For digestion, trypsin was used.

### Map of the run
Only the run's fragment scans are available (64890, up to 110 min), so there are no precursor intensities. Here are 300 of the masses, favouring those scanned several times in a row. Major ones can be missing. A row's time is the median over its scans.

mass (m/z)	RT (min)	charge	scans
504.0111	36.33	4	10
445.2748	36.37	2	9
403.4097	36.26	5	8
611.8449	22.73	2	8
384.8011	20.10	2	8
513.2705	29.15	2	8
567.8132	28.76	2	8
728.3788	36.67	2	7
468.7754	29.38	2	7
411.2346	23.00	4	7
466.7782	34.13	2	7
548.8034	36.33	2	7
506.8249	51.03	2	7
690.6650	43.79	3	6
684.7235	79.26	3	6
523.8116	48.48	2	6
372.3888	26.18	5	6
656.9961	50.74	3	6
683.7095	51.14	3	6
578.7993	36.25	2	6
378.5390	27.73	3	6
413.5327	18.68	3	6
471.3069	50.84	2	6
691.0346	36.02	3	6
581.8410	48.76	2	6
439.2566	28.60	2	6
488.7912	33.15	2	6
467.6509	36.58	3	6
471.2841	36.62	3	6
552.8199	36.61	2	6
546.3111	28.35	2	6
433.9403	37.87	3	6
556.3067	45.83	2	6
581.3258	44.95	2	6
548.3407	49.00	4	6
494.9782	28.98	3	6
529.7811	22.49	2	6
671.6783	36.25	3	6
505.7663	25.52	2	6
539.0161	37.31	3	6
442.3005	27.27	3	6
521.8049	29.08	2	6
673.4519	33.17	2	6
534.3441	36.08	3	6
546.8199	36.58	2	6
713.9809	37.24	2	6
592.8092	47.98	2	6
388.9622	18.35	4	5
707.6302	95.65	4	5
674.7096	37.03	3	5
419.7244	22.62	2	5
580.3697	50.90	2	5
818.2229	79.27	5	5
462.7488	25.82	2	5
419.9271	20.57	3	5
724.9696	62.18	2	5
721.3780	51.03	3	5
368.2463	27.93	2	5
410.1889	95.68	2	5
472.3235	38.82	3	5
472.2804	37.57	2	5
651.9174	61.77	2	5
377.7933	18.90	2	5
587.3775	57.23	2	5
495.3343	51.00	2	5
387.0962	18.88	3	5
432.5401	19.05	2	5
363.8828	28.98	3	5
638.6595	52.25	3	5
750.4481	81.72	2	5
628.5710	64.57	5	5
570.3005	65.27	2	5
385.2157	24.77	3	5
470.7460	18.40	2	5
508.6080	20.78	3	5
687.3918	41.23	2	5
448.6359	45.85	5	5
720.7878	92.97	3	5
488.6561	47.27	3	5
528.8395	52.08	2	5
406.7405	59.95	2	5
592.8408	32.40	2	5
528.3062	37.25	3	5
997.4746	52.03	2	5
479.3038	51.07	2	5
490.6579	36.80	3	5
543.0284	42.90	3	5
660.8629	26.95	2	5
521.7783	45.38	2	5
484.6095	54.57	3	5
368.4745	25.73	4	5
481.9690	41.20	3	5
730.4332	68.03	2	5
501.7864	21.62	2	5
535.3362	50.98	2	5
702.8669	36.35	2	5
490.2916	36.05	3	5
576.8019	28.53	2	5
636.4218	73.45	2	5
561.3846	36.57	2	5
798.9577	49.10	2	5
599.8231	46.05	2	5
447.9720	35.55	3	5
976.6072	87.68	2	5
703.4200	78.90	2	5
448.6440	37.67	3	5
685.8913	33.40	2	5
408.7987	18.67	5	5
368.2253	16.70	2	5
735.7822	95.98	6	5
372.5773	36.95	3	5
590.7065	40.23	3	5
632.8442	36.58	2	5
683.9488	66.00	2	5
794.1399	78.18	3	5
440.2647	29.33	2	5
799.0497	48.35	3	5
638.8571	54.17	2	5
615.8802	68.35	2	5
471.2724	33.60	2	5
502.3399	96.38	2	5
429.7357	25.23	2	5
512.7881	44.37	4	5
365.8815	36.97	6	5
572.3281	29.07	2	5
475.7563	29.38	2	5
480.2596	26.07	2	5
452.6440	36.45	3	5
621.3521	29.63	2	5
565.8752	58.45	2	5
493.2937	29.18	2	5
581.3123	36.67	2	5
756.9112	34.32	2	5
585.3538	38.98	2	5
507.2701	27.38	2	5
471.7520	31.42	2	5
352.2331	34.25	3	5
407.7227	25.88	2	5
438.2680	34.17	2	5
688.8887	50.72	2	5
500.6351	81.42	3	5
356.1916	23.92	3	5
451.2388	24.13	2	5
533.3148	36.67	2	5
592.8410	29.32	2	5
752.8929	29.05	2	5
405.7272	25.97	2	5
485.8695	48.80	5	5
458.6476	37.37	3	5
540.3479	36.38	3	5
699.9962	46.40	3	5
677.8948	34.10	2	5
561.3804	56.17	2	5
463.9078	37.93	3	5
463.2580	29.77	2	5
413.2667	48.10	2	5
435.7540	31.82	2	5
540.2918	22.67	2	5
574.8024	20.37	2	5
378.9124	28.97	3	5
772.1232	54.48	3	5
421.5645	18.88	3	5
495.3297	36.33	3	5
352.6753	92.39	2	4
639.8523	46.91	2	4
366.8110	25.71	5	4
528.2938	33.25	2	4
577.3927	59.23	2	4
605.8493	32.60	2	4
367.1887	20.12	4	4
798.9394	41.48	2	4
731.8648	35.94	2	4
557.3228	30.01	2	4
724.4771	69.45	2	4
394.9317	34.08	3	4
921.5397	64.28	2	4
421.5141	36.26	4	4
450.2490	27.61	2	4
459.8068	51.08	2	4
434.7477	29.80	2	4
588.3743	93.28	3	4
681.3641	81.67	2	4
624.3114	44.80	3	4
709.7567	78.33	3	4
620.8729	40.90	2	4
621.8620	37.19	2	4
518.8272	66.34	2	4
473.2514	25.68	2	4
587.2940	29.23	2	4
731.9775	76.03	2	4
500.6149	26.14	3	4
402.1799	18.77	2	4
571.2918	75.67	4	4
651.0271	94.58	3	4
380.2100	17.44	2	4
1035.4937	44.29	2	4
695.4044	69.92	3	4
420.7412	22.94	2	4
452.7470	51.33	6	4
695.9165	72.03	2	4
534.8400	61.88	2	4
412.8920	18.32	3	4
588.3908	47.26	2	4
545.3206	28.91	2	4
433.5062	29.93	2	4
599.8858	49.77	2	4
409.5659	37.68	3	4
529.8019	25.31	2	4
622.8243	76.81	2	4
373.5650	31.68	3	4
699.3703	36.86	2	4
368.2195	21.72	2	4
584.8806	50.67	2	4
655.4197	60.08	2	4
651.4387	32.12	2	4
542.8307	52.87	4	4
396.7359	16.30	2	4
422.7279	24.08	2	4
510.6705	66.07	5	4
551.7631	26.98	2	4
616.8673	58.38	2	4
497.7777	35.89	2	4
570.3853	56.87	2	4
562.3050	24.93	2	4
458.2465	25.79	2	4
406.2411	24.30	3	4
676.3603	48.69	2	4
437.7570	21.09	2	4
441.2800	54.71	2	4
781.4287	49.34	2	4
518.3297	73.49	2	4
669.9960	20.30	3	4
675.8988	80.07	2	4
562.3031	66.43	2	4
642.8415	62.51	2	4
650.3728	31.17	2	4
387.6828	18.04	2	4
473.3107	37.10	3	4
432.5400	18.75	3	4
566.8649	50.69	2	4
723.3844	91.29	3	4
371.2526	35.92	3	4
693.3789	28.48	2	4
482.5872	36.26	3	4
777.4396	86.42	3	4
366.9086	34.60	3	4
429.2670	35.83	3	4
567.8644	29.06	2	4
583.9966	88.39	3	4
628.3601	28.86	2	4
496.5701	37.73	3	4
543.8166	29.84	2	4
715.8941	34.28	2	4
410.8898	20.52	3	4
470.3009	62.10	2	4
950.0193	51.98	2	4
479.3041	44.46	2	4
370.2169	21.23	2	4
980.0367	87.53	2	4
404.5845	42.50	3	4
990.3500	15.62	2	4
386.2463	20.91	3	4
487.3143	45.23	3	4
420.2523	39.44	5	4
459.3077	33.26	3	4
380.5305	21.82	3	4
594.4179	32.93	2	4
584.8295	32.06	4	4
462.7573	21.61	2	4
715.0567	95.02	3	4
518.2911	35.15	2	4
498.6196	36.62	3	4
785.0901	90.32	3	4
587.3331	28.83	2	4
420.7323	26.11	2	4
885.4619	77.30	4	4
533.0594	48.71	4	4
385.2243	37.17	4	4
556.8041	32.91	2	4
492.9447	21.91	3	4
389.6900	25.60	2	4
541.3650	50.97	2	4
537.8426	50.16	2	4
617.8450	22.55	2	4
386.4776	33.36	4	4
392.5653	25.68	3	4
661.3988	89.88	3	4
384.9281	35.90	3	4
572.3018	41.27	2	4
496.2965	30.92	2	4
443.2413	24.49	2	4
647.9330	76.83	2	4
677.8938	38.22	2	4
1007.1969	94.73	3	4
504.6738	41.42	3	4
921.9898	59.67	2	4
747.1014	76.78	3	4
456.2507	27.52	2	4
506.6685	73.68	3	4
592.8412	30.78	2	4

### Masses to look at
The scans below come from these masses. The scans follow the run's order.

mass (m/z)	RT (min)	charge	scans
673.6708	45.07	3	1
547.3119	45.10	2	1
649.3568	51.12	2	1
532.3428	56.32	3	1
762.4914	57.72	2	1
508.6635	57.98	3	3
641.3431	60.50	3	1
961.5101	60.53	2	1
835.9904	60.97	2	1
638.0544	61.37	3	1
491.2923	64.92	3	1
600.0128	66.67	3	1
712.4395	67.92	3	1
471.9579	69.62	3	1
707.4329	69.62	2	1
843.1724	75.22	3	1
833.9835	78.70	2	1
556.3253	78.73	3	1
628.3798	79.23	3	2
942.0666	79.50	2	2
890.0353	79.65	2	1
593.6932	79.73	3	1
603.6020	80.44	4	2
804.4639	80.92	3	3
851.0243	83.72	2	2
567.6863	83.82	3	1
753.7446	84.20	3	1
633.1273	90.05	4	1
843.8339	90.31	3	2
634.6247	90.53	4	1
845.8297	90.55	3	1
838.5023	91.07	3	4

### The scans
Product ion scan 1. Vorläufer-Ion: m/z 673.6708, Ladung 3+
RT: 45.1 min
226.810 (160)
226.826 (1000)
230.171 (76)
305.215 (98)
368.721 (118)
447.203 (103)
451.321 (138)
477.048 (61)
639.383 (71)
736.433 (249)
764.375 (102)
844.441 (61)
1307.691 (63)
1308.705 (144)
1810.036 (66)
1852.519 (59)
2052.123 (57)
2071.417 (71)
Interpretation: (+304.21)-NEDTM(+15.99)EATAPGMK(+304.21)
Certainty: 90%
Other contenders: none found
What each peak is: 305.215 intact tag | 368.721 y4++ | 451.321 y1 | 639.383 y3 | 736.433 y4 | 764.375 b4

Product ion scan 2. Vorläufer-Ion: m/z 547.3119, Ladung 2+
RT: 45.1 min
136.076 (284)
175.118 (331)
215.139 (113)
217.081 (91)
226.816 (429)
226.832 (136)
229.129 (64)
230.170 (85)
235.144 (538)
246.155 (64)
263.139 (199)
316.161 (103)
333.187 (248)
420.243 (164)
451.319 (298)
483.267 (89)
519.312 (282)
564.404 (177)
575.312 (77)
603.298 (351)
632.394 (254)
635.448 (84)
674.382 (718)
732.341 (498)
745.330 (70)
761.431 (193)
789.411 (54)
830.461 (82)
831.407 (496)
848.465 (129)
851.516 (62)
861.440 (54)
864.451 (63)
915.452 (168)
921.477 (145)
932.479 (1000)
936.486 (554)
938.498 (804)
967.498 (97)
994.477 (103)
Interpretation: (+304.21)-DVLESAR
Certainty: 99%
Other contenders: none found
What each peak is: 175.118 y1 | 229.129 y2-NH3 | 246.155 y2 | 316.161 y3-NH3 | 333.187 y3 | 420.243 b1 | 519.312 b2 | 575.312 y5 | 632.394 b3 | 674.382 y6 | 761.431 b4 | 830.461 b5-H2O | 848.465 b5

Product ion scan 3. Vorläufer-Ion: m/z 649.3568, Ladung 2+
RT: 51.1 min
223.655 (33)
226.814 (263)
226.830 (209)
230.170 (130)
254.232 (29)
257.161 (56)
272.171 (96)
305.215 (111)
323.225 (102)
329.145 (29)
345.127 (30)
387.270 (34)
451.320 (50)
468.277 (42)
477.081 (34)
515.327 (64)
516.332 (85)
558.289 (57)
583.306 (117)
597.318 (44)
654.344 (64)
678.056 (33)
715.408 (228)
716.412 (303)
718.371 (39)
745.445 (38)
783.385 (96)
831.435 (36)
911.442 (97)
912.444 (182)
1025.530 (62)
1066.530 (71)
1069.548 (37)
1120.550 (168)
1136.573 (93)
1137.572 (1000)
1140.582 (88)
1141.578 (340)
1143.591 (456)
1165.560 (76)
Interpretation: (+304.21)-YDAEQIVR
Certainty: 99%
Other contenders: none found
What each peak is: 257.161 y2-NH3 | 305.215 intact tag | 387.270 y3 | 468.277 b1 | 515.327 y4 | 583.306 b2 | 654.344 b3 | 715.408 y6 | 783.385 b4 | 911.442 b5

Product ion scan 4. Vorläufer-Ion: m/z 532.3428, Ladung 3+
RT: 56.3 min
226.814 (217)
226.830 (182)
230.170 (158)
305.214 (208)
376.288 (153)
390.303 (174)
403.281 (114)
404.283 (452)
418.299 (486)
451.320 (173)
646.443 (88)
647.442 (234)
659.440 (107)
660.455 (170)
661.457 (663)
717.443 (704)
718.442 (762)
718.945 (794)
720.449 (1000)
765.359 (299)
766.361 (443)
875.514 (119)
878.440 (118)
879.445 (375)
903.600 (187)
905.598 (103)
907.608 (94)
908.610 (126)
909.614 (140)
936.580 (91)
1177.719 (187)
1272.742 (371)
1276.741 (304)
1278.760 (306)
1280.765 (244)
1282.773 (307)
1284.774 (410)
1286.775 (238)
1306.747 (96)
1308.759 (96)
Interpretation: (+304.21)-ILQSEIK(+304.21)R
Certainty: 40%
Other contenders: none found
What each peak is: 305.214 intact tag | 390.303 a1 | 418.299 b1 | 659.440 b3 | 875.514 b5 | 936.580 y5 | 1177.719 y7

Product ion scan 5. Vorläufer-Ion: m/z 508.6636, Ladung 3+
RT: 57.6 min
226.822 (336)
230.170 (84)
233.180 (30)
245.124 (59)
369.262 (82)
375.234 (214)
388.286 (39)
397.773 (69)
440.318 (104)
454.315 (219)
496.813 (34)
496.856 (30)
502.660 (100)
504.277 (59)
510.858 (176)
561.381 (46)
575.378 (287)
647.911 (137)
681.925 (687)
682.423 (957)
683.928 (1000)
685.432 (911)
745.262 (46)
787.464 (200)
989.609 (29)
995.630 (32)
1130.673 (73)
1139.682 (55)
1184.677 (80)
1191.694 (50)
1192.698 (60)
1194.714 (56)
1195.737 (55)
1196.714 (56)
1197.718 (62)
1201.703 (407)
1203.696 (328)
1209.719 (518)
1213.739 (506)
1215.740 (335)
Interpretation: (+304.21)-K(+304.21)GIIELSR
Certainty: 99%
Other contenders: none found
What each peak is: 245.124 y2-NH3 | 369.262 b1++ | 375.234 y3 | 397.773 b2++ | 454.315 b3++ | 502.660 precursor-H2O+++ | 504.277 y4 | 510.858 b4++ | 575.378 b5++ | 787.464 y7

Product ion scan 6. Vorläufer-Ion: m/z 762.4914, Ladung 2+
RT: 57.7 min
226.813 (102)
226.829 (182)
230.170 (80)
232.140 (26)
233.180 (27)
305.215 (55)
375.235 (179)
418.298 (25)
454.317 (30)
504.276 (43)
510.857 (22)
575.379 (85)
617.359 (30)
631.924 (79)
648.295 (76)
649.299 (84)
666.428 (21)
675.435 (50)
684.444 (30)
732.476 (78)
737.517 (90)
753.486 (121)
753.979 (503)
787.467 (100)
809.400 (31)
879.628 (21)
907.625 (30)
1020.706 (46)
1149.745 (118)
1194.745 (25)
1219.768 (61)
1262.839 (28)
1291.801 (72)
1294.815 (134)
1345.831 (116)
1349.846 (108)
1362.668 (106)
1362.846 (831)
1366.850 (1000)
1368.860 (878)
The same neutral mass as scan 5, in a different charge state and at about the same time. The peaks in common include that scan's b4++, b5++, y3, y4 and y7.
Interpretation: (+304.21)-K(+304.21)GIIELSR
Certainty: 99%
Other contenders: none found
What each peak is: 305.215 intact tag | 375.235 y3 | 504.276 y4 | 510.857 b4++ | 575.379 b5++ | 617.359 y5 | 631.924 b6++ | 666.428 b7-H2O++ | 675.435 b7++ | 737.517 b1 | 753.486 precursor-H2O++ | 753.979 precursor-NH3++ | 787.467 y7 | 879.628 a3 | 907.625 b3 | 1020.706 b4 | 1149.745 b5 | 1262.839 b6 | 1349.846 b7

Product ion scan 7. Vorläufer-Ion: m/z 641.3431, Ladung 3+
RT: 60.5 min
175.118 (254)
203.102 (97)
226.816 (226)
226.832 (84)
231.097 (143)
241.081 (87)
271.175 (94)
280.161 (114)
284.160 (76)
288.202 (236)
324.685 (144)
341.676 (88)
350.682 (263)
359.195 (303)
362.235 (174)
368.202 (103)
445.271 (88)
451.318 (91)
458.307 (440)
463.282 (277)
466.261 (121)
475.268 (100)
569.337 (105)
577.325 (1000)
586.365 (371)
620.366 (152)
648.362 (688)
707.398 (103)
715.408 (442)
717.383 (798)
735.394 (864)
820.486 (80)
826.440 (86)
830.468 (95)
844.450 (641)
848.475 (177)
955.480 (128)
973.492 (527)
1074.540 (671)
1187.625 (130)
Interpretation: (+304.21)-GTNASLTEEEQGILR
Certainty: 99%
Other contenders: none found
What each peak is: 175.118 y1 | 203.102 internal-TE-CO | 231.097 internal-TE | 271.175 y2-NH3 | 288.202 y2 | 362.235 b1 | 445.271 b2-H2O | 458.307 y4 | 463.282 b2 | 569.337 y5-NH3 | 577.325 b3 | 586.365 y5 | 620.366 a4 | 648.362 b4 | 707.398 a5 | 715.408 y6 | 717.383 b5-H2O | 735.394 b5 | 820.486 a6 | 826.440 y7-H2O | 830.468 b6-H2O | 844.450 y7 | 848.475 b6 | 955.480 y8-H2O | 973.492 y8 | 1074.540 y9 | 1187.625 y10

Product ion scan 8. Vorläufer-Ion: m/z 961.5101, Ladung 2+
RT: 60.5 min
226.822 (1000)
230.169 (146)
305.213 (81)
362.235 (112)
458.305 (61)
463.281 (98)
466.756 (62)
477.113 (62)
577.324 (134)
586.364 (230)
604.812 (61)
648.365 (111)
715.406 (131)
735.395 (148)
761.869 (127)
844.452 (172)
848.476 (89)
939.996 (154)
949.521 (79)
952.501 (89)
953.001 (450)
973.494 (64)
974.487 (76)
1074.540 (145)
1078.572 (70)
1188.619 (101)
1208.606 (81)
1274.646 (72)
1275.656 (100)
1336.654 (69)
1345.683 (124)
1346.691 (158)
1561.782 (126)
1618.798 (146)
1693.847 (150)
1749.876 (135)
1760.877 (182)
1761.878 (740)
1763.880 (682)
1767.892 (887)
The same neutral mass as scan 7, in a different charge state and at about the same time. Recurring here: that scan's b5, b6, y4, y5, y6, y7, y8 and y9.
Interpretation: (+304.21)-GTNASLTEEEQGILR
Certainty: 99%
Other contenders: none found
What each peak is: 305.213 intact tag | 362.235 b1 | 458.305 y4 | 463.281 b2 | 577.324 b3 | 586.364 y5 | 648.365 b4 | 715.406 y6 | 735.395 b5 | 844.452 y7 | 848.476 b6 | 949.521 b7 | 952.501 precursor-H2O++ | 953.001 precursor-NH3++ | 973.494 y8 | 1074.540 y9 | 1078.572 b8 | 1274.646 y11 | 1275.656 y11 13C | 1336.654 b10 | 1345.683 y12 | 1346.691 y12 13C

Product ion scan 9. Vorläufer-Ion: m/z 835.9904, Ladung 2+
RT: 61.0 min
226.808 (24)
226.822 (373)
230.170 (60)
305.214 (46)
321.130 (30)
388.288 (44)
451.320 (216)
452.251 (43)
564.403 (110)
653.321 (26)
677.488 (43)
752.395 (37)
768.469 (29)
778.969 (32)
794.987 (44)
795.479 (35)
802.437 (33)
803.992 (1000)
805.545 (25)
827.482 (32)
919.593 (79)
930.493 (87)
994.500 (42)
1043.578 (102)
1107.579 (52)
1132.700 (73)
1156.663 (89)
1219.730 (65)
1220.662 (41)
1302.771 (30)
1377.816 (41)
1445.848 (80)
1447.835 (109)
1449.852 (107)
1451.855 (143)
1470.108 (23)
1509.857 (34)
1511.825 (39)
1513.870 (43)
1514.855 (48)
Interpretation: (+304.21)-M(+15.99)SGGVNQLLK(+304.21)
Certainty: 99%
Other contenders: none found
What each peak is: 305.214 intact tag | 451.320 y1 | 452.251 b1 | 564.403 y2 | 653.321 b4 | 677.488 y3 | 752.395 b5 | 802.437 b6-CH4SO | 803.992 precursor-CH4SO++ | 805.545 y4 | 827.482 precursor-NH3++ | 919.593 y5 | 930.493 b7-CH4SO | 994.500 b7 | 1043.578 b8-CH4SO | 1107.579 b8 | 1132.700 y8 | 1156.663 b9-CH4SO | 1219.730 y9 | 1220.662 b9

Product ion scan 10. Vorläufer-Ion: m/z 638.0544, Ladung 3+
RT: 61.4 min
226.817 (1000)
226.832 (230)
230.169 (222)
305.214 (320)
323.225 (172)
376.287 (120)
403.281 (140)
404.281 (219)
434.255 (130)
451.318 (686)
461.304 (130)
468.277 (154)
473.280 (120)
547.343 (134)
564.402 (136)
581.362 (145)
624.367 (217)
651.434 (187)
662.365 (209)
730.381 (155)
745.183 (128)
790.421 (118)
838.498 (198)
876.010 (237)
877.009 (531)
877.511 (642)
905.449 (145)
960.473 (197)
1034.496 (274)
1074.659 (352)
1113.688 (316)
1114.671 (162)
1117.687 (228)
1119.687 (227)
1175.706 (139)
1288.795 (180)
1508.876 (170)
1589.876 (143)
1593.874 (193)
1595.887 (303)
Interpretation: (+304.21)-VGYLTPGDK(+304.21)VVR
Certainty: 99%
Other contenders: none found
What each peak is: 305.214 intact tag | 376.287 a1 | 403.281 y4++ | 404.281 b1 | 461.304 b2 | 624.367 b3 | 838.498 b5 | 1074.659 y7 | 1175.706 y8 | 1288.795 y9 | 1508.876 y11
Likely also present: (+304.21)-ELDQDEVQSLK(+304.21) (3+), giving 451.318 y1 | 547.343 b2 | 564.402 y2 | 651.434 y3 | 662.365 b3 | 790.421 b4 | 905.449 b5 | 1034.496 b6

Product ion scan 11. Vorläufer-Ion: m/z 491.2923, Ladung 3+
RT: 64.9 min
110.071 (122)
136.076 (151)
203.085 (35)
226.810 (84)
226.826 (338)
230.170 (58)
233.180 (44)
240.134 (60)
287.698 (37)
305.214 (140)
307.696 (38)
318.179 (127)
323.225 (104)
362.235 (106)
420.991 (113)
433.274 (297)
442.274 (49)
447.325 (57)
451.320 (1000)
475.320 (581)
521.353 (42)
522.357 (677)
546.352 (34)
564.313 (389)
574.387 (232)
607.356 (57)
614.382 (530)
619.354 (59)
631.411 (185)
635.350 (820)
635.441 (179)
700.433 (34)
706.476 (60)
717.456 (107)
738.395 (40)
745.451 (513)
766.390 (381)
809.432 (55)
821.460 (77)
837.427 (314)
Interpretation: (+304.21)-QMAMALAK(+304.21)
Certainty: 99%
Other contenders: none found
What each peak is: 203.085 internal-MA | 305.214 intact tag | 433.274 b1 | 451.320 y1 | 522.357 y2 | 564.313 b2 | 607.356 a3 | 635.350 b3 | 635.441 y3 | 706.476 y4 | 738.395 a4 | 766.390 b4 | 809.432 a5 | 837.427 b5

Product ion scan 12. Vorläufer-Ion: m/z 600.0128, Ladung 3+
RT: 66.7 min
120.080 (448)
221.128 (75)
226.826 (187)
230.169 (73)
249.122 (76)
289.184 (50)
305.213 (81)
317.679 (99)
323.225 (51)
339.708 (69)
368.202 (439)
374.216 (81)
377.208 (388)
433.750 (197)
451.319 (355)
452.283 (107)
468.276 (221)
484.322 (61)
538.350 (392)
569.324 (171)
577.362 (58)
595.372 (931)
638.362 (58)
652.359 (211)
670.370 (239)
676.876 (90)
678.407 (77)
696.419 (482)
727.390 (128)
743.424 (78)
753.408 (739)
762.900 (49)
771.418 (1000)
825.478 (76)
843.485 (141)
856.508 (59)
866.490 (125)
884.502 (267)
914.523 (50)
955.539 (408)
Interpretation: (+304.21)-YTTTIAFTGSK(+304.21)
Certainty: 99%
Other contenders: none found
What each peak is: 120.080 imm. F | 221.128 internal-FT-CO | 249.122 internal-FT | 289.184 y3-H2O++ | 305.213 intact tag | 339.708 y4-H2O++ | 451.319 y1 | 468.276 b1 | 538.350 y2 | 569.324 b2 | 577.362 y3-H2O | 595.372 y3 | 652.359 b3-H2O | 670.370 b3 | 678.407 y4-H2O | 696.419 y4 | 743.424 a4 | 753.408 b4-H2O | 771.418 b4 | 825.478 y5-H2O | 843.485 y5 | 856.508 a5 | 866.490 b5-H2O | 884.502 b5 | 914.523 y6 | 955.539 b6

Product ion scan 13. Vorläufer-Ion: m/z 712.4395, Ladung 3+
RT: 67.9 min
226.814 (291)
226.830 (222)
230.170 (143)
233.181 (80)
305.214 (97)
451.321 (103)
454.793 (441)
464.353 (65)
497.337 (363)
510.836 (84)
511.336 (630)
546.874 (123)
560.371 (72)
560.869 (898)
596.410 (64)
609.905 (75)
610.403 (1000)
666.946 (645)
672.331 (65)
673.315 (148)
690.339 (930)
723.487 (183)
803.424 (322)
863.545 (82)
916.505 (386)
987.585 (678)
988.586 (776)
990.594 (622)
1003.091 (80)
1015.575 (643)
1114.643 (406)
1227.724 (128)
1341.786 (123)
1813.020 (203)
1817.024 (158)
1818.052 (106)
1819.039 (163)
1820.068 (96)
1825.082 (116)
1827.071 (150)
Interpretation: (+304.21)-GK(+304.21)NIVVIIPSTTER
Certainty: 99%
Other contenders: none found
What each peak is: 305.214 intact tag | 454.793 b3++ | 511.336 b4++ | 560.869 b5++ | 610.403 b6++ | 666.946 b7++ | 672.331 y6-H2O | 673.315 y6-NH3 | 690.339 y6 | 723.487 b8++ | 803.424 y7 | 916.505 y8 | 1015.575 y9 | 1114.643 y10 | 1227.724 y11

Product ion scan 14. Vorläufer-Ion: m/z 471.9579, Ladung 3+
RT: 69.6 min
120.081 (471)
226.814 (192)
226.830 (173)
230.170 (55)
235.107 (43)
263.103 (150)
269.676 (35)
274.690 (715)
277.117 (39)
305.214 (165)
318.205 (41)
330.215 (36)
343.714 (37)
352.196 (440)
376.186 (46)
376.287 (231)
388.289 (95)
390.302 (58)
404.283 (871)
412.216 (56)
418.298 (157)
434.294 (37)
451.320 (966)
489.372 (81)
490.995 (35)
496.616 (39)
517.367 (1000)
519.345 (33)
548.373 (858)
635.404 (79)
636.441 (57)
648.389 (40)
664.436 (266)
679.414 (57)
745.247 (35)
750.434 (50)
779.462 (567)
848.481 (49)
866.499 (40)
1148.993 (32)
Interpretation: (+304.21)-VLFDSPK(+304.21)
Certainty: 99%
Other contenders: none found
What each peak is: 120.081 imm. F | 235.107 internal-FD-CO | 263.103 internal-FD | 274.690 y2++ | 305.214 intact tag | 318.205 y3++ | 376.186 internal-LFD | 376.287 a1 | 404.283 b1 | 434.294 y1-NH3 | 451.320 y1 | 489.372 a2 | 517.367 b2 | 548.373 y2 | 635.404 y3 | 636.441 a3 | 664.436 b3 | 750.434 y4 | 779.462 b4 | 848.481 b5-H2O | 866.499 b5

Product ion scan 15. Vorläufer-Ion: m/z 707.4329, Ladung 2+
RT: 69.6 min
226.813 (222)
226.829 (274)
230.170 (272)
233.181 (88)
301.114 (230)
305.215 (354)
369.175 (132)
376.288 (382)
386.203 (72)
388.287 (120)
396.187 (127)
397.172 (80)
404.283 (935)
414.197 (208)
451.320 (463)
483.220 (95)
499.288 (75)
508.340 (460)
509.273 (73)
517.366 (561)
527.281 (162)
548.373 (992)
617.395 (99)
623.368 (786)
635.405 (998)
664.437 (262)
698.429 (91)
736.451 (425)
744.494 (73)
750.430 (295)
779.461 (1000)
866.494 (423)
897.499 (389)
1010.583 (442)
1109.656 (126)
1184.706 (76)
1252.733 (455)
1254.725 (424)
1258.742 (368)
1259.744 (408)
The same neutral mass as scan 14, at another charge and at about the same time. Recurring here: scan 14's b2, b3, b4, b5, y1, y2, y3 and y4.
Interpretation: (+304.21)-VLFDSPK(+304.21)
Certainty: 99%
Other contenders: none found
What each peak is: 305.215 intact tag | 376.288 a1 | 404.283 b1 | 451.320 y1 | 517.366 b2 | 548.373 y2 | 617.395 y3-H2O | 635.405 y3 | 664.437 b3 | 698.429 precursor-H2O++ | 750.430 y4 | 779.461 b4 | 866.494 b5 | 897.499 y5 | 1010.583 y6

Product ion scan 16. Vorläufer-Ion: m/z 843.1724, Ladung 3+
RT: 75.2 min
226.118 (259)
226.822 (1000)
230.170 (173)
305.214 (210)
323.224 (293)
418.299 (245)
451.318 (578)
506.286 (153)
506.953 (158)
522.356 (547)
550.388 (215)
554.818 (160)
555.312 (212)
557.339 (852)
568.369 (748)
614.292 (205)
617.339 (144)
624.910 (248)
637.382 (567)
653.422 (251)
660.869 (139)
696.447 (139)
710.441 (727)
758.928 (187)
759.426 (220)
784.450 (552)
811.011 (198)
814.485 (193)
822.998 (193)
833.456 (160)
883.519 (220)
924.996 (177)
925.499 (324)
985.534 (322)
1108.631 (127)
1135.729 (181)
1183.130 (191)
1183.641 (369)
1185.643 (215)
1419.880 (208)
Interpretation: (+304.21)-K(+304.21)VLADIGNPQVFN(+0.98)AK(+304.21)
Certainty: 99%
Other contenders: none found
What each peak is: 226.118 internal-PQ | 305.214 intact tag | 451.318 y1 | 522.356 y2 | 554.818 y7++ | 568.369 b5++ | 624.910 b6++ | 637.382 y3 | 653.422 b7++ | 710.441 b8++ | 784.450 y4 | 814.485 b10-NH3++ | 822.998 b10++ | 883.519 y5 | 1108.631 y7 | 1135.729 b5 | 1419.880 b8

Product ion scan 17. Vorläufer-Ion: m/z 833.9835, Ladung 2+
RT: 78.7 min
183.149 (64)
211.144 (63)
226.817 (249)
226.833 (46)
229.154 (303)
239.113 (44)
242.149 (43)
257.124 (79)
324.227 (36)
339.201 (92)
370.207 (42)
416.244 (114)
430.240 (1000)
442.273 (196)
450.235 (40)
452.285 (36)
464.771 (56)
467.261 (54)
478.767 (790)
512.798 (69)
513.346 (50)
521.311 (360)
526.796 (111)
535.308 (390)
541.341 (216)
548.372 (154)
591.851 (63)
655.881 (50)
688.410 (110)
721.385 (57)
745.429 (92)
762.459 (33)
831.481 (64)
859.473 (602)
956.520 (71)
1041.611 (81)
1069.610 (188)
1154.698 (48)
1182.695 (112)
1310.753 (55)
Interpretation: (+304.21)-HVFGNPLIQQPL
Certainty: 99%
Other contenders: none found
What each peak is: 211.144 y2-H2O | 229.154 y2 | 242.149 internal-IQ | 257.124 internal-QQ | 324.227 internal-PLI | 339.201 y3-H2O | 370.207 internal-IQQ | 442.273 b1 | 452.285 internal-PLIQ | 467.261 y4-H2O | 478.767 b6++ | 513.346 a2 | 526.796 b7-NH3++ | 535.308 b7++ | 541.341 b2 | 591.851 b8++ | 655.881 b9++ | 688.410 b3 | 745.429 b4 | 831.481 a5 | 859.473 b5 | 956.520 b6 | 1041.611 a7 | 1069.610 b7 | 1154.698 a8 | 1182.695 b8 | 1310.753 b9

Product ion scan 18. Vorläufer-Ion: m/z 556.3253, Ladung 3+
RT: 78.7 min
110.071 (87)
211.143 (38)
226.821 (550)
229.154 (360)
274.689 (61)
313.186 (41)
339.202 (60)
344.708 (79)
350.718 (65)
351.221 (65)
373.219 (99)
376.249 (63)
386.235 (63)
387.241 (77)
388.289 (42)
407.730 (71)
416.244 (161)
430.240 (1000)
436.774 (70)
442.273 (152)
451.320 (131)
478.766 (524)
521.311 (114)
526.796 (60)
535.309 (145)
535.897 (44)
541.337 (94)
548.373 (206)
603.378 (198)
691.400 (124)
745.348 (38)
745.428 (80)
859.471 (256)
The same neutral mass as scan 17, at another charge and at about the same time. The peaks in common include that scan's b1, b2, b4, b5, b6++, b7++ and y2.
Interpretation: (+304.21)-HVFGNPLIQQPL
Certainty: 99%
Other contenders: none found
What each peak is: 110.071 imm. H | 211.143 y2-H2O | 229.154 y2 | 339.202 y3-H2O | 344.708 b3++ | 373.219 b4++ | 430.240 b5++ | 442.273 b1 | 478.766 b6++ | 526.796 b7-NH3++ | 535.309 b7++ | 541.337 b2 | 745.428 b4 | 859.471 b5

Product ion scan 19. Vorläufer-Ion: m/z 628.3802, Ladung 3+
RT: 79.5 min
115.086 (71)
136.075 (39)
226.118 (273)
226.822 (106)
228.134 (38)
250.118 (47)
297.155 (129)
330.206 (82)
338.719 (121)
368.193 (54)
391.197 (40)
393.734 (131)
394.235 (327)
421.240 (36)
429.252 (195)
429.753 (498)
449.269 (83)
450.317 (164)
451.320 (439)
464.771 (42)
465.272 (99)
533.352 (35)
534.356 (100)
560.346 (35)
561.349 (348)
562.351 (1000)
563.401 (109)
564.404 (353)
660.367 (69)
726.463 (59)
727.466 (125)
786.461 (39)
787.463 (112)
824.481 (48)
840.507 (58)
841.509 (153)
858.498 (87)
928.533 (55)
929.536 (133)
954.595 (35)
Interpretation: (+304.21)-SGLPQAALNYIK(+304.21)
Certainty: 99%
Other contenders: none found
What each peak is: 136.075 imm. Y | 226.118 internal-PQ | 228.134 internal-LN | 297.155 internal-PQA | 368.193 internal-PQAA | 391.197 internal-LNY | 449.269 b2 | 451.320 y1 | 534.356 a3 | 562.351 b3 | 564.404 y2 | 727.466 y3 | 787.463 b5 | 824.481 y4-NH3 | 841.509 y4 | 858.498 b6 | 929.536 b7 | 954.595 y5

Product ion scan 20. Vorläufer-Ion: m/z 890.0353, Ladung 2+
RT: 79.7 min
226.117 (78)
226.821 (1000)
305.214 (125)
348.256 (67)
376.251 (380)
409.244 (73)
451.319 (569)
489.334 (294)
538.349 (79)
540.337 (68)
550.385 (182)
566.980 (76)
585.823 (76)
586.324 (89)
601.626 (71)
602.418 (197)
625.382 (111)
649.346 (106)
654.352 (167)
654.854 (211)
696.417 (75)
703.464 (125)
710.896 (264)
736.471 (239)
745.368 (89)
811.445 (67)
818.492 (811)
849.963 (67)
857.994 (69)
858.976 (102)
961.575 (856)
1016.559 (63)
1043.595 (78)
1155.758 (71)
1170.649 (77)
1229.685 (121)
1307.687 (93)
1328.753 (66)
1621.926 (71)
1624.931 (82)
Interpretation: (+304.21)-ALLTDPQWVK(+304.21)
Certainty: 99%
Other contenders: none found
What each peak is: 226.117 internal-PQ | 305.214 intact tag | 348.256 a1 | 376.251 b1 | 451.319 y1 | 489.334 b2 | 550.385 y2 | 602.418 b3 | 703.464 b4 | 736.471 y3 | 818.492 b5 | 961.575 y5 | 1043.595 b7 | 1229.685 b8 | 1328.753 b9

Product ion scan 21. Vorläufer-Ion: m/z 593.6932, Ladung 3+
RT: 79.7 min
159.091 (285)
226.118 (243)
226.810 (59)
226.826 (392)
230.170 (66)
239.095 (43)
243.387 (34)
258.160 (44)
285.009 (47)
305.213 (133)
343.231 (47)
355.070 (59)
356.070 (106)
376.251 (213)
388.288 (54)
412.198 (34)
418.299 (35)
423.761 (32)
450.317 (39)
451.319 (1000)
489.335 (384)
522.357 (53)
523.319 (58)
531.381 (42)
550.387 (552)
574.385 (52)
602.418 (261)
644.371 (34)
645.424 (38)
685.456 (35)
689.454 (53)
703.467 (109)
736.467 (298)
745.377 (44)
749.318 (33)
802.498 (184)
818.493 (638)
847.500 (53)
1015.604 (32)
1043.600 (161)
Same neutral mass as scan 20, at another charge and at about the same time. Shared peaks include scan 20's b2, b3, b4, b5, b7, y1, y2 and y3.
Interpretation: (+304.21)-ALLTDPQWVK(+304.21)
Certainty: 99%
Other contenders: none found
What each peak is: 159.091 imm. W | 226.118 internal-PQ | 305.213 intact tag | 376.251 b1 | 412.198 internal-PQW | 451.319 y1 | 489.335 b2 | 550.387 y2 | 602.418 b3 | 685.456 b4-H2O | 703.467 b4 | 736.467 y3 | 818.493 b5 | 847.500 y4-NH3 | 1015.604 a7 | 1043.600 b7

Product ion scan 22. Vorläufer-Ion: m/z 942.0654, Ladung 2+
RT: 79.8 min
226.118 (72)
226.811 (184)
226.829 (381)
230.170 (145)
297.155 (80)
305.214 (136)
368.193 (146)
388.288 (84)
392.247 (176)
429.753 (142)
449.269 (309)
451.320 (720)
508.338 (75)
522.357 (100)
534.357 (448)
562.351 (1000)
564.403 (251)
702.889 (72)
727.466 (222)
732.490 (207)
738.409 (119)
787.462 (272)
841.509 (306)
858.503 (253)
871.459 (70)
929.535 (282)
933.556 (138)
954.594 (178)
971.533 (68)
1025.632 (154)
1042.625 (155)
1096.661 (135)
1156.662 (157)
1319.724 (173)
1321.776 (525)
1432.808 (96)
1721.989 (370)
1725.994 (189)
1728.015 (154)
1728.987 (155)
Same neutral mass as scan 19, in a different charge state and at about the same time. Recurring here: scan 19's b5, b6, b7, y1, y2, y3, y4 and y5.
Interpretation: (+304.21)-SGLPQAALNYIK(+304.21)
Certainty: 99%
Other contenders: none found
What each peak is: 226.118 internal-PQ | 297.155 internal-PQA | 305.214 intact tag | 368.193 internal-PQAA | 392.247 b1 | 449.269 b2 | 451.320 y1 | 534.357 a3 | 562.351 b3 | 564.403 y2 | 727.466 y3 | 787.462 b5 | 841.509 y4 | 858.503 b6 | 929.535 b7 | 933.556 precursor-NH3++ | 954.594 y5 | 1025.632 y6 | 1042.625 b8 | 1096.661 y7 | 1156.662 b9 | 1319.724 b10 | 1321.776 y9 | 1432.808 b11

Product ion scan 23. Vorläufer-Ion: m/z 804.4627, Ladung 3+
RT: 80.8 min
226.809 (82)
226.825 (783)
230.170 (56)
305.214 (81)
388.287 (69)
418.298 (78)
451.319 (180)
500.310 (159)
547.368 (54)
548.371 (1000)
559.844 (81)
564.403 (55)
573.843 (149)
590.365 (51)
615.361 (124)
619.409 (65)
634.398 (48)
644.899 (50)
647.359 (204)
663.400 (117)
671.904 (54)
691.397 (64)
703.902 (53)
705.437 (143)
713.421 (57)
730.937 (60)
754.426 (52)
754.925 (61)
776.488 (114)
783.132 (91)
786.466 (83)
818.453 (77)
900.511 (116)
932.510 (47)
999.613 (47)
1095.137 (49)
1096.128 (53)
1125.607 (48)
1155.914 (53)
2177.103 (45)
Interpretation: (+304.21)-K(+304.21)FDFM(+15.99)ITQLDPK(+304.21)
Certainty: 99%
Other contenders: none found
What each peak is: 305.214 intact tag | 451.319 y1 | 500.310 b3++ | 548.371 y2 | 559.844 y7++ | 573.843 b4++ | 647.359 b5++ | 663.400 y3 | 703.902 b6++ | 754.426 b7++ | 754.925 b7++ 13C | 776.488 y4 | 783.132 precursor-CH4SO+++ | 818.453 b8++ | 932.510 b10++ | 999.613 b3

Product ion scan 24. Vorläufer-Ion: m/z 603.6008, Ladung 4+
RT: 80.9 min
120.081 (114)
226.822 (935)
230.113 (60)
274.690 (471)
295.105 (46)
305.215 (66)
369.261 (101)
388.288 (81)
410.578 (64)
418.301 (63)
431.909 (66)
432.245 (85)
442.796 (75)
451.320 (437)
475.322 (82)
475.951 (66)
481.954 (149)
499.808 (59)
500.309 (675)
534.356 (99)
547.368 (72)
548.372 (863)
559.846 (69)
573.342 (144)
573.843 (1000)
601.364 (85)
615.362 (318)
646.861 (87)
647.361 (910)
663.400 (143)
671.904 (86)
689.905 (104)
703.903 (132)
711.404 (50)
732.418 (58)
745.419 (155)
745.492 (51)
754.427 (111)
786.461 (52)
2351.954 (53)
Same neutral mass as scan 23, at another charge and at about the same time. Recurring here: that scan's b4++, b5++, b6++, b7++, y1, y2, y3 and y7++.
Interpretation: (+304.21)-K(+304.21)FDFM(+15.99)ITQLDPK(+304.21)
Certainty: 99%
Other contenders: none found
What each peak is: 120.081 imm. F | 230.113 internal-TQ | 274.690 y2++ | 305.215 intact tag | 369.261 b1++ | 442.796 b2++ | 451.320 y1 | 500.309 b3++ | 548.372 y2 | 559.846 y7++ | 573.843 b4++ | 647.361 b5++ | 663.400 y3 | 703.903 b6++ | 745.419 b7-H2O++ | 754.427 b7++

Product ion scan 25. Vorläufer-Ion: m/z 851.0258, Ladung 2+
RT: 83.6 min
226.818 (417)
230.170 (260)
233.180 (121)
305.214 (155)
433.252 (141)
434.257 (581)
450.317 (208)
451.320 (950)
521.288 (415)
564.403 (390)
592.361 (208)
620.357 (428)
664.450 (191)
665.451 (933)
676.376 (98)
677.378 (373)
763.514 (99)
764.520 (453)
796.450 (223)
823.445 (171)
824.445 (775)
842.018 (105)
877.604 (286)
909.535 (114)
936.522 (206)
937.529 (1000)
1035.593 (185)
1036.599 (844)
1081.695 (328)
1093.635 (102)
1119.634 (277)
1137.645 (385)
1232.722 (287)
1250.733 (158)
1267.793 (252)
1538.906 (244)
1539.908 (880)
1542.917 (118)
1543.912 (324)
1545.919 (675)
Interpretation: (+304.21)-ESVGFLVTIK(+304.21)
Certainty: 99%
Other contenders: none found
What each peak is: 305.214 intact tag | 434.257 b1 | 451.320 y1 | 521.288 b2 | 564.403 y2 | 592.361 a3 | 620.357 b3 | 665.451 y3 | 677.378 b4 | 764.520 y4 | 796.450 a5 | 824.445 b5 | 842.018 precursor-H2O++ | 877.604 y5 | 909.535 a6 | 937.529 b6 | 1036.599 b7 | 1081.695 y7 | 1119.634 b8-H2O | 1137.645 b8 | 1232.722 b9-H2O | 1250.733 b9 | 1267.793 y9

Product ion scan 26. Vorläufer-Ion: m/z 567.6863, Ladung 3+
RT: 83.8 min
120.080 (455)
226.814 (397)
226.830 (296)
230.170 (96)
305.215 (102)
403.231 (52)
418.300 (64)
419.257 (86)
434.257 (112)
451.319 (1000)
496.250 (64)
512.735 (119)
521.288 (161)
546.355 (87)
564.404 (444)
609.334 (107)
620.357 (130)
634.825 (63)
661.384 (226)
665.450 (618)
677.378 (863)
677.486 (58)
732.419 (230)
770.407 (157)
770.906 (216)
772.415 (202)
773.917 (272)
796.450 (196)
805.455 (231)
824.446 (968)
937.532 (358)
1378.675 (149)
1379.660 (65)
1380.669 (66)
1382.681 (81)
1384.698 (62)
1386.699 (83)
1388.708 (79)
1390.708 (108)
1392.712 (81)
Same neutral mass as scan 25, in a different charge state and at about the same time. The peaks in common include scan 25's b2, b3, b4, b5, b6, y1, y2 and y3.
Interpretation: (+304.21)-ESVGFLVTIK(+304.21)
Certainty: 99%
Other contenders: none found
What each peak is: 120.080 imm. F | 305.215 intact tag | 434.257 b1 | 451.319 y1 | 521.288 b2 | 564.404 y2 | 620.357 b3 | 665.450 y3 | 677.378 b4 | 796.450 a5 | 824.446 b5 | 937.532 b6

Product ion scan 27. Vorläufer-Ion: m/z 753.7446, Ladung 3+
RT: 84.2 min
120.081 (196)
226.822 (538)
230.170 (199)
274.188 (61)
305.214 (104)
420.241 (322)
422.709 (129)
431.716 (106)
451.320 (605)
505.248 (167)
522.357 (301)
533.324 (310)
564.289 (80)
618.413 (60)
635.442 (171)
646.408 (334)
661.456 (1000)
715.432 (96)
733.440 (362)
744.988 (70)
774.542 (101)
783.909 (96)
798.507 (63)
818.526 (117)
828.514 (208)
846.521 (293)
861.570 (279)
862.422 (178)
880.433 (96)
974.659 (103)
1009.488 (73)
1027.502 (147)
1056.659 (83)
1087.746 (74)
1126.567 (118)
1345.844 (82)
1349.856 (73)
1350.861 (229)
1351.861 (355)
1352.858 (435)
Interpretation: (+304.21)-ADGSGTSFVFTSYLAK(+304.21)
Certainty: 90%
Other contenders: none found
What each peak is: 120.081 imm. F | 305.214 intact tag | 451.320 y1 | 522.357 y2 | 618.413 y3-NH3 | 635.442 y3 | 798.507 y4 | 862.422 b7-H2O | 880.433 b7 | 1009.488 b8-H2O | 1027.502 b8 | 1126.567 b9
Likely also present: (+304.21)-DLISLPLK(+304.21) (2+), giving 533.324 b2 | 646.408 b3 | 661.456 y3 | 733.440 b4 | 774.542 y4 | 846.521 b5 | 861.570 y5 | 974.659 y6 | 1056.659 b7 | 1087.746 y7

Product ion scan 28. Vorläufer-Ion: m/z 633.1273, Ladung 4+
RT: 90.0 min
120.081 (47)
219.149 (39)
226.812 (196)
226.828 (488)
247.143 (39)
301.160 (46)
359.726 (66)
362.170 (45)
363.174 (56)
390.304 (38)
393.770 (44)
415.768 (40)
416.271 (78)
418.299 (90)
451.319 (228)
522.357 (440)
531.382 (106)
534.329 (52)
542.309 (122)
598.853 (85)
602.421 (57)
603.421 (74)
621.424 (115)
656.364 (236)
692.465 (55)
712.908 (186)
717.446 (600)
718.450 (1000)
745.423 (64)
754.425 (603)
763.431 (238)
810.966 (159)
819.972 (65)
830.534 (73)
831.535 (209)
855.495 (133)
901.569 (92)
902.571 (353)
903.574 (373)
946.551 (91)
Interpretation: none found

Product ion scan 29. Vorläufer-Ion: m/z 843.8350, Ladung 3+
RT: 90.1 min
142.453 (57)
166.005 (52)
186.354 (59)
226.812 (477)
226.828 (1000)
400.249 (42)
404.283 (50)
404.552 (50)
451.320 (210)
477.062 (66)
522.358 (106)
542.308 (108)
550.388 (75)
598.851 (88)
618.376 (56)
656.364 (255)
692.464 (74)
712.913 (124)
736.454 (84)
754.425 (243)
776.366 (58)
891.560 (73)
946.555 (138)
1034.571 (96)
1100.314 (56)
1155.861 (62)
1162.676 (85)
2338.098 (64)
Interpretation: none found

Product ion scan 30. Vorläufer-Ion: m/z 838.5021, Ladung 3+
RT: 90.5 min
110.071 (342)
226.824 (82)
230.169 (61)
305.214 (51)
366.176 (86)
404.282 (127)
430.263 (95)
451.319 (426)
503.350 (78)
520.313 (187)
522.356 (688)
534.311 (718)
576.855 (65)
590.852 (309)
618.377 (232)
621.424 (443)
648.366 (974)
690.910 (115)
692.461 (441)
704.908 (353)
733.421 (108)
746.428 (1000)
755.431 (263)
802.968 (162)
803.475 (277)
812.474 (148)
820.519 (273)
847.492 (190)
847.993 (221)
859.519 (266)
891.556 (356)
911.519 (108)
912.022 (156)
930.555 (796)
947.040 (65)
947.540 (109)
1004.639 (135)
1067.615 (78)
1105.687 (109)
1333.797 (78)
Interpretation: (+304.21)-VVDQLAHIDLTLAQAVAK(+304.21)
Certainty: 99%
Other contenders: none found
What each peak is: 110.071 imm. H | 305.214 intact tag | 366.176 internal-HID | 404.282 b1 | 451.319 y1 | 503.350 b2 | 522.356 y2 | 534.311 b7++ | 590.852 b8++ | 618.377 b3 | 621.424 y3 | 648.366 b9++ | 692.461 y4 | 704.908 b10++ | 746.428 b4 | 755.431 b11++ | 802.968 b12-H2O++ | 803.475 b12-H2O++ 13C | 820.519 y5 | 847.492 b13++ | 847.993 b13++ 13C | 859.519 b5 | 891.556 y6 | 911.519 b14++ | 912.022 b14++ 13C | 930.555 b6 | 947.040 b15++ | 947.540 b15++ 13C | 1004.639 y7 | 1067.615 b7 | 1105.687 y8 | 1333.797 y10

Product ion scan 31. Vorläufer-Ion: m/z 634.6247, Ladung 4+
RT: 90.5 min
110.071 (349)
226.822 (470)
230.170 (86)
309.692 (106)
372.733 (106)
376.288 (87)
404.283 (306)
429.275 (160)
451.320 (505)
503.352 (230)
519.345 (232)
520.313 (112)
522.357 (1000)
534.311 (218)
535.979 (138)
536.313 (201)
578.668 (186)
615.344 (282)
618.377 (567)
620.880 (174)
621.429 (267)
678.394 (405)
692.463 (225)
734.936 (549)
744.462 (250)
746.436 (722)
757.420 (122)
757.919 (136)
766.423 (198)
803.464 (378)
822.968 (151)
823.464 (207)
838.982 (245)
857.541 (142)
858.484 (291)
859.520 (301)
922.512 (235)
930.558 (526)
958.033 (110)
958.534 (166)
Against scan 30, the neutral mass is about 21.99 Da heavier. Shared peaks include that scan's b4, b5, b6, b7++, y1, y2, y3 and y4. Moved by the same mass, divided by the ion's charge: that scan's b11++ to 766.423, b13++ to 858.484, b14++ to 922.512, b15++ to 958.033.
Interpretation: (+304.21)-VVDQLAHIDLTLAQAVAK(+304.21) plus a sodium ion in place of a proton (+21.982 Da), site not determined
Certainty: 90%
Other contenders: none found
What each peak is: 110.071 imm. H | 376.288 a1 | 404.283 b1 | 451.320 y1 | 503.352 b2 | 522.357 y2 | 534.311 b7++ | 535.979 y12+++ | 536.313 y12+++ 13C | 618.377 b3 | 621.429 y3 | 678.394 y10++ | 692.463 y4 | 734.936 y11++ | 746.436 b4 | 757.420 b11-H2O++ | 757.919 b11-H2O++ 13C | 766.423 b11++ | 803.464 y12++ | 822.968 b12++ | 823.464 b12++ 13C | 838.982 y13++ | 858.484 b13++ | 859.520 b5 | 922.512 b14++ | 930.558 b6 | 958.033 b15++ | 958.534 b15++ 13C

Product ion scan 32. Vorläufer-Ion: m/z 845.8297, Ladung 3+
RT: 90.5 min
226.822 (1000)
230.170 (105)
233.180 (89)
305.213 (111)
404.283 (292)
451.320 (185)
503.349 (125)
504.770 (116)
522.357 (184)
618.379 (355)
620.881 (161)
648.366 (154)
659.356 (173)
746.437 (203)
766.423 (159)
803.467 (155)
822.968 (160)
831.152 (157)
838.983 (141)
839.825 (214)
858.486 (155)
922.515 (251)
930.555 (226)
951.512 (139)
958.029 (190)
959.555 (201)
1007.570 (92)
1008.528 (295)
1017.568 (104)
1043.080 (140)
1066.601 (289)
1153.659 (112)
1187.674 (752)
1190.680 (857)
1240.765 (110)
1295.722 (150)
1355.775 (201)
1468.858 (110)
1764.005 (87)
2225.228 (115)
The same neutral mass and time as scan 31, whose b11++, b12++, b13++, b14++, b15++, y2, y12++ and y13++ recur. So this is probably the same peptide, although on its own this scan gives no match.
Interpretation: none found

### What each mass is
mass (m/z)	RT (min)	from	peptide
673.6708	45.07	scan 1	(+304.21)-NEDTM(+15.99)EATAPGMK(+304.21)
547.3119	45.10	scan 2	(+304.21)-DVLESAR
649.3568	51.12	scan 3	(+304.21)-YDAEQIVR
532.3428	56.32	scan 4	(+304.21)-ILQSEIK(+304.21)R (only a guess)
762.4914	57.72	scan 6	(+304.21)-K(+304.21)GIIELSR
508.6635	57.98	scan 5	(+304.21)-K(+304.21)GIIELSR
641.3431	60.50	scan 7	(+304.21)-GTNASLTEEEQGILR
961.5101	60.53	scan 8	(+304.21)-GTNASLTEEEQGILR
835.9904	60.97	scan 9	(+304.21)-M(+15.99)SGGVNQLLK(+304.21)
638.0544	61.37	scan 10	(+304.21)-VGYLTPGDK(+304.21)VVR
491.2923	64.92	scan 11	(+304.21)-QMAMALAK(+304.21)
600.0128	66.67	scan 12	(+304.21)-YTTTIAFTGSK(+304.21)
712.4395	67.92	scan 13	(+304.21)-GK(+304.21)NIVVIIPSTTER
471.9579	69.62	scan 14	(+304.21)-VLFDSPK(+304.21)
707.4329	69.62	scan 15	(+304.21)-VLFDSPK(+304.21)
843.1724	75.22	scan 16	(+304.21)-K(+304.21)VLADIGNPQVFN(+0.98)AK(+304.21)
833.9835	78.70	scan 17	(+304.21)-HVFGNPLIQQPL
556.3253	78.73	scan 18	(+304.21)-HVFGNPLIQQPL
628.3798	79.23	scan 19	(+304.21)-SGLPQAALNYIK(+304.21)
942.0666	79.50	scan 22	(+304.21)-SGLPQAALNYIK(+304.21)
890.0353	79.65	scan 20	(+304.21)-ALLTDPQWVK(+304.21)
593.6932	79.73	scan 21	(+304.21)-ALLTDPQWVK(+304.21)
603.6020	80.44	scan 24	(+304.21)-K(+304.21)FDFM(+15.99)ITQLDPK(+304.21)
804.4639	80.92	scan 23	(+304.21)-K(+304.21)FDFM(+15.99)ITQLDPK(+304.21)
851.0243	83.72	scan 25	(+304.21)-ESVGFLVTIK(+304.21)
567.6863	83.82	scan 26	(+304.21)-ESVGFLVTIK(+304.21)
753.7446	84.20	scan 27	(+304.21)-ADGSGTSFVFTSYLAK(+304.21)
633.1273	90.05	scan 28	unknown
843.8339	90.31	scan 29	unknown
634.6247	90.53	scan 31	(+304.21)-VVDQLAHIDLTLAQAVAK(+304.21) with a sodium ion in place of a proton (+21.982 Da) (unlocalised)
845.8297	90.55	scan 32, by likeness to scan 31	(+304.21)-VVDQLAHIDLTLAQAVAK(+304.21) plus a sodium ion in place of a proton (+21.982 Da), site not determined
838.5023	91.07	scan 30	(+304.21)-VVDQLAHIDLTLAQAVAK(+304.21)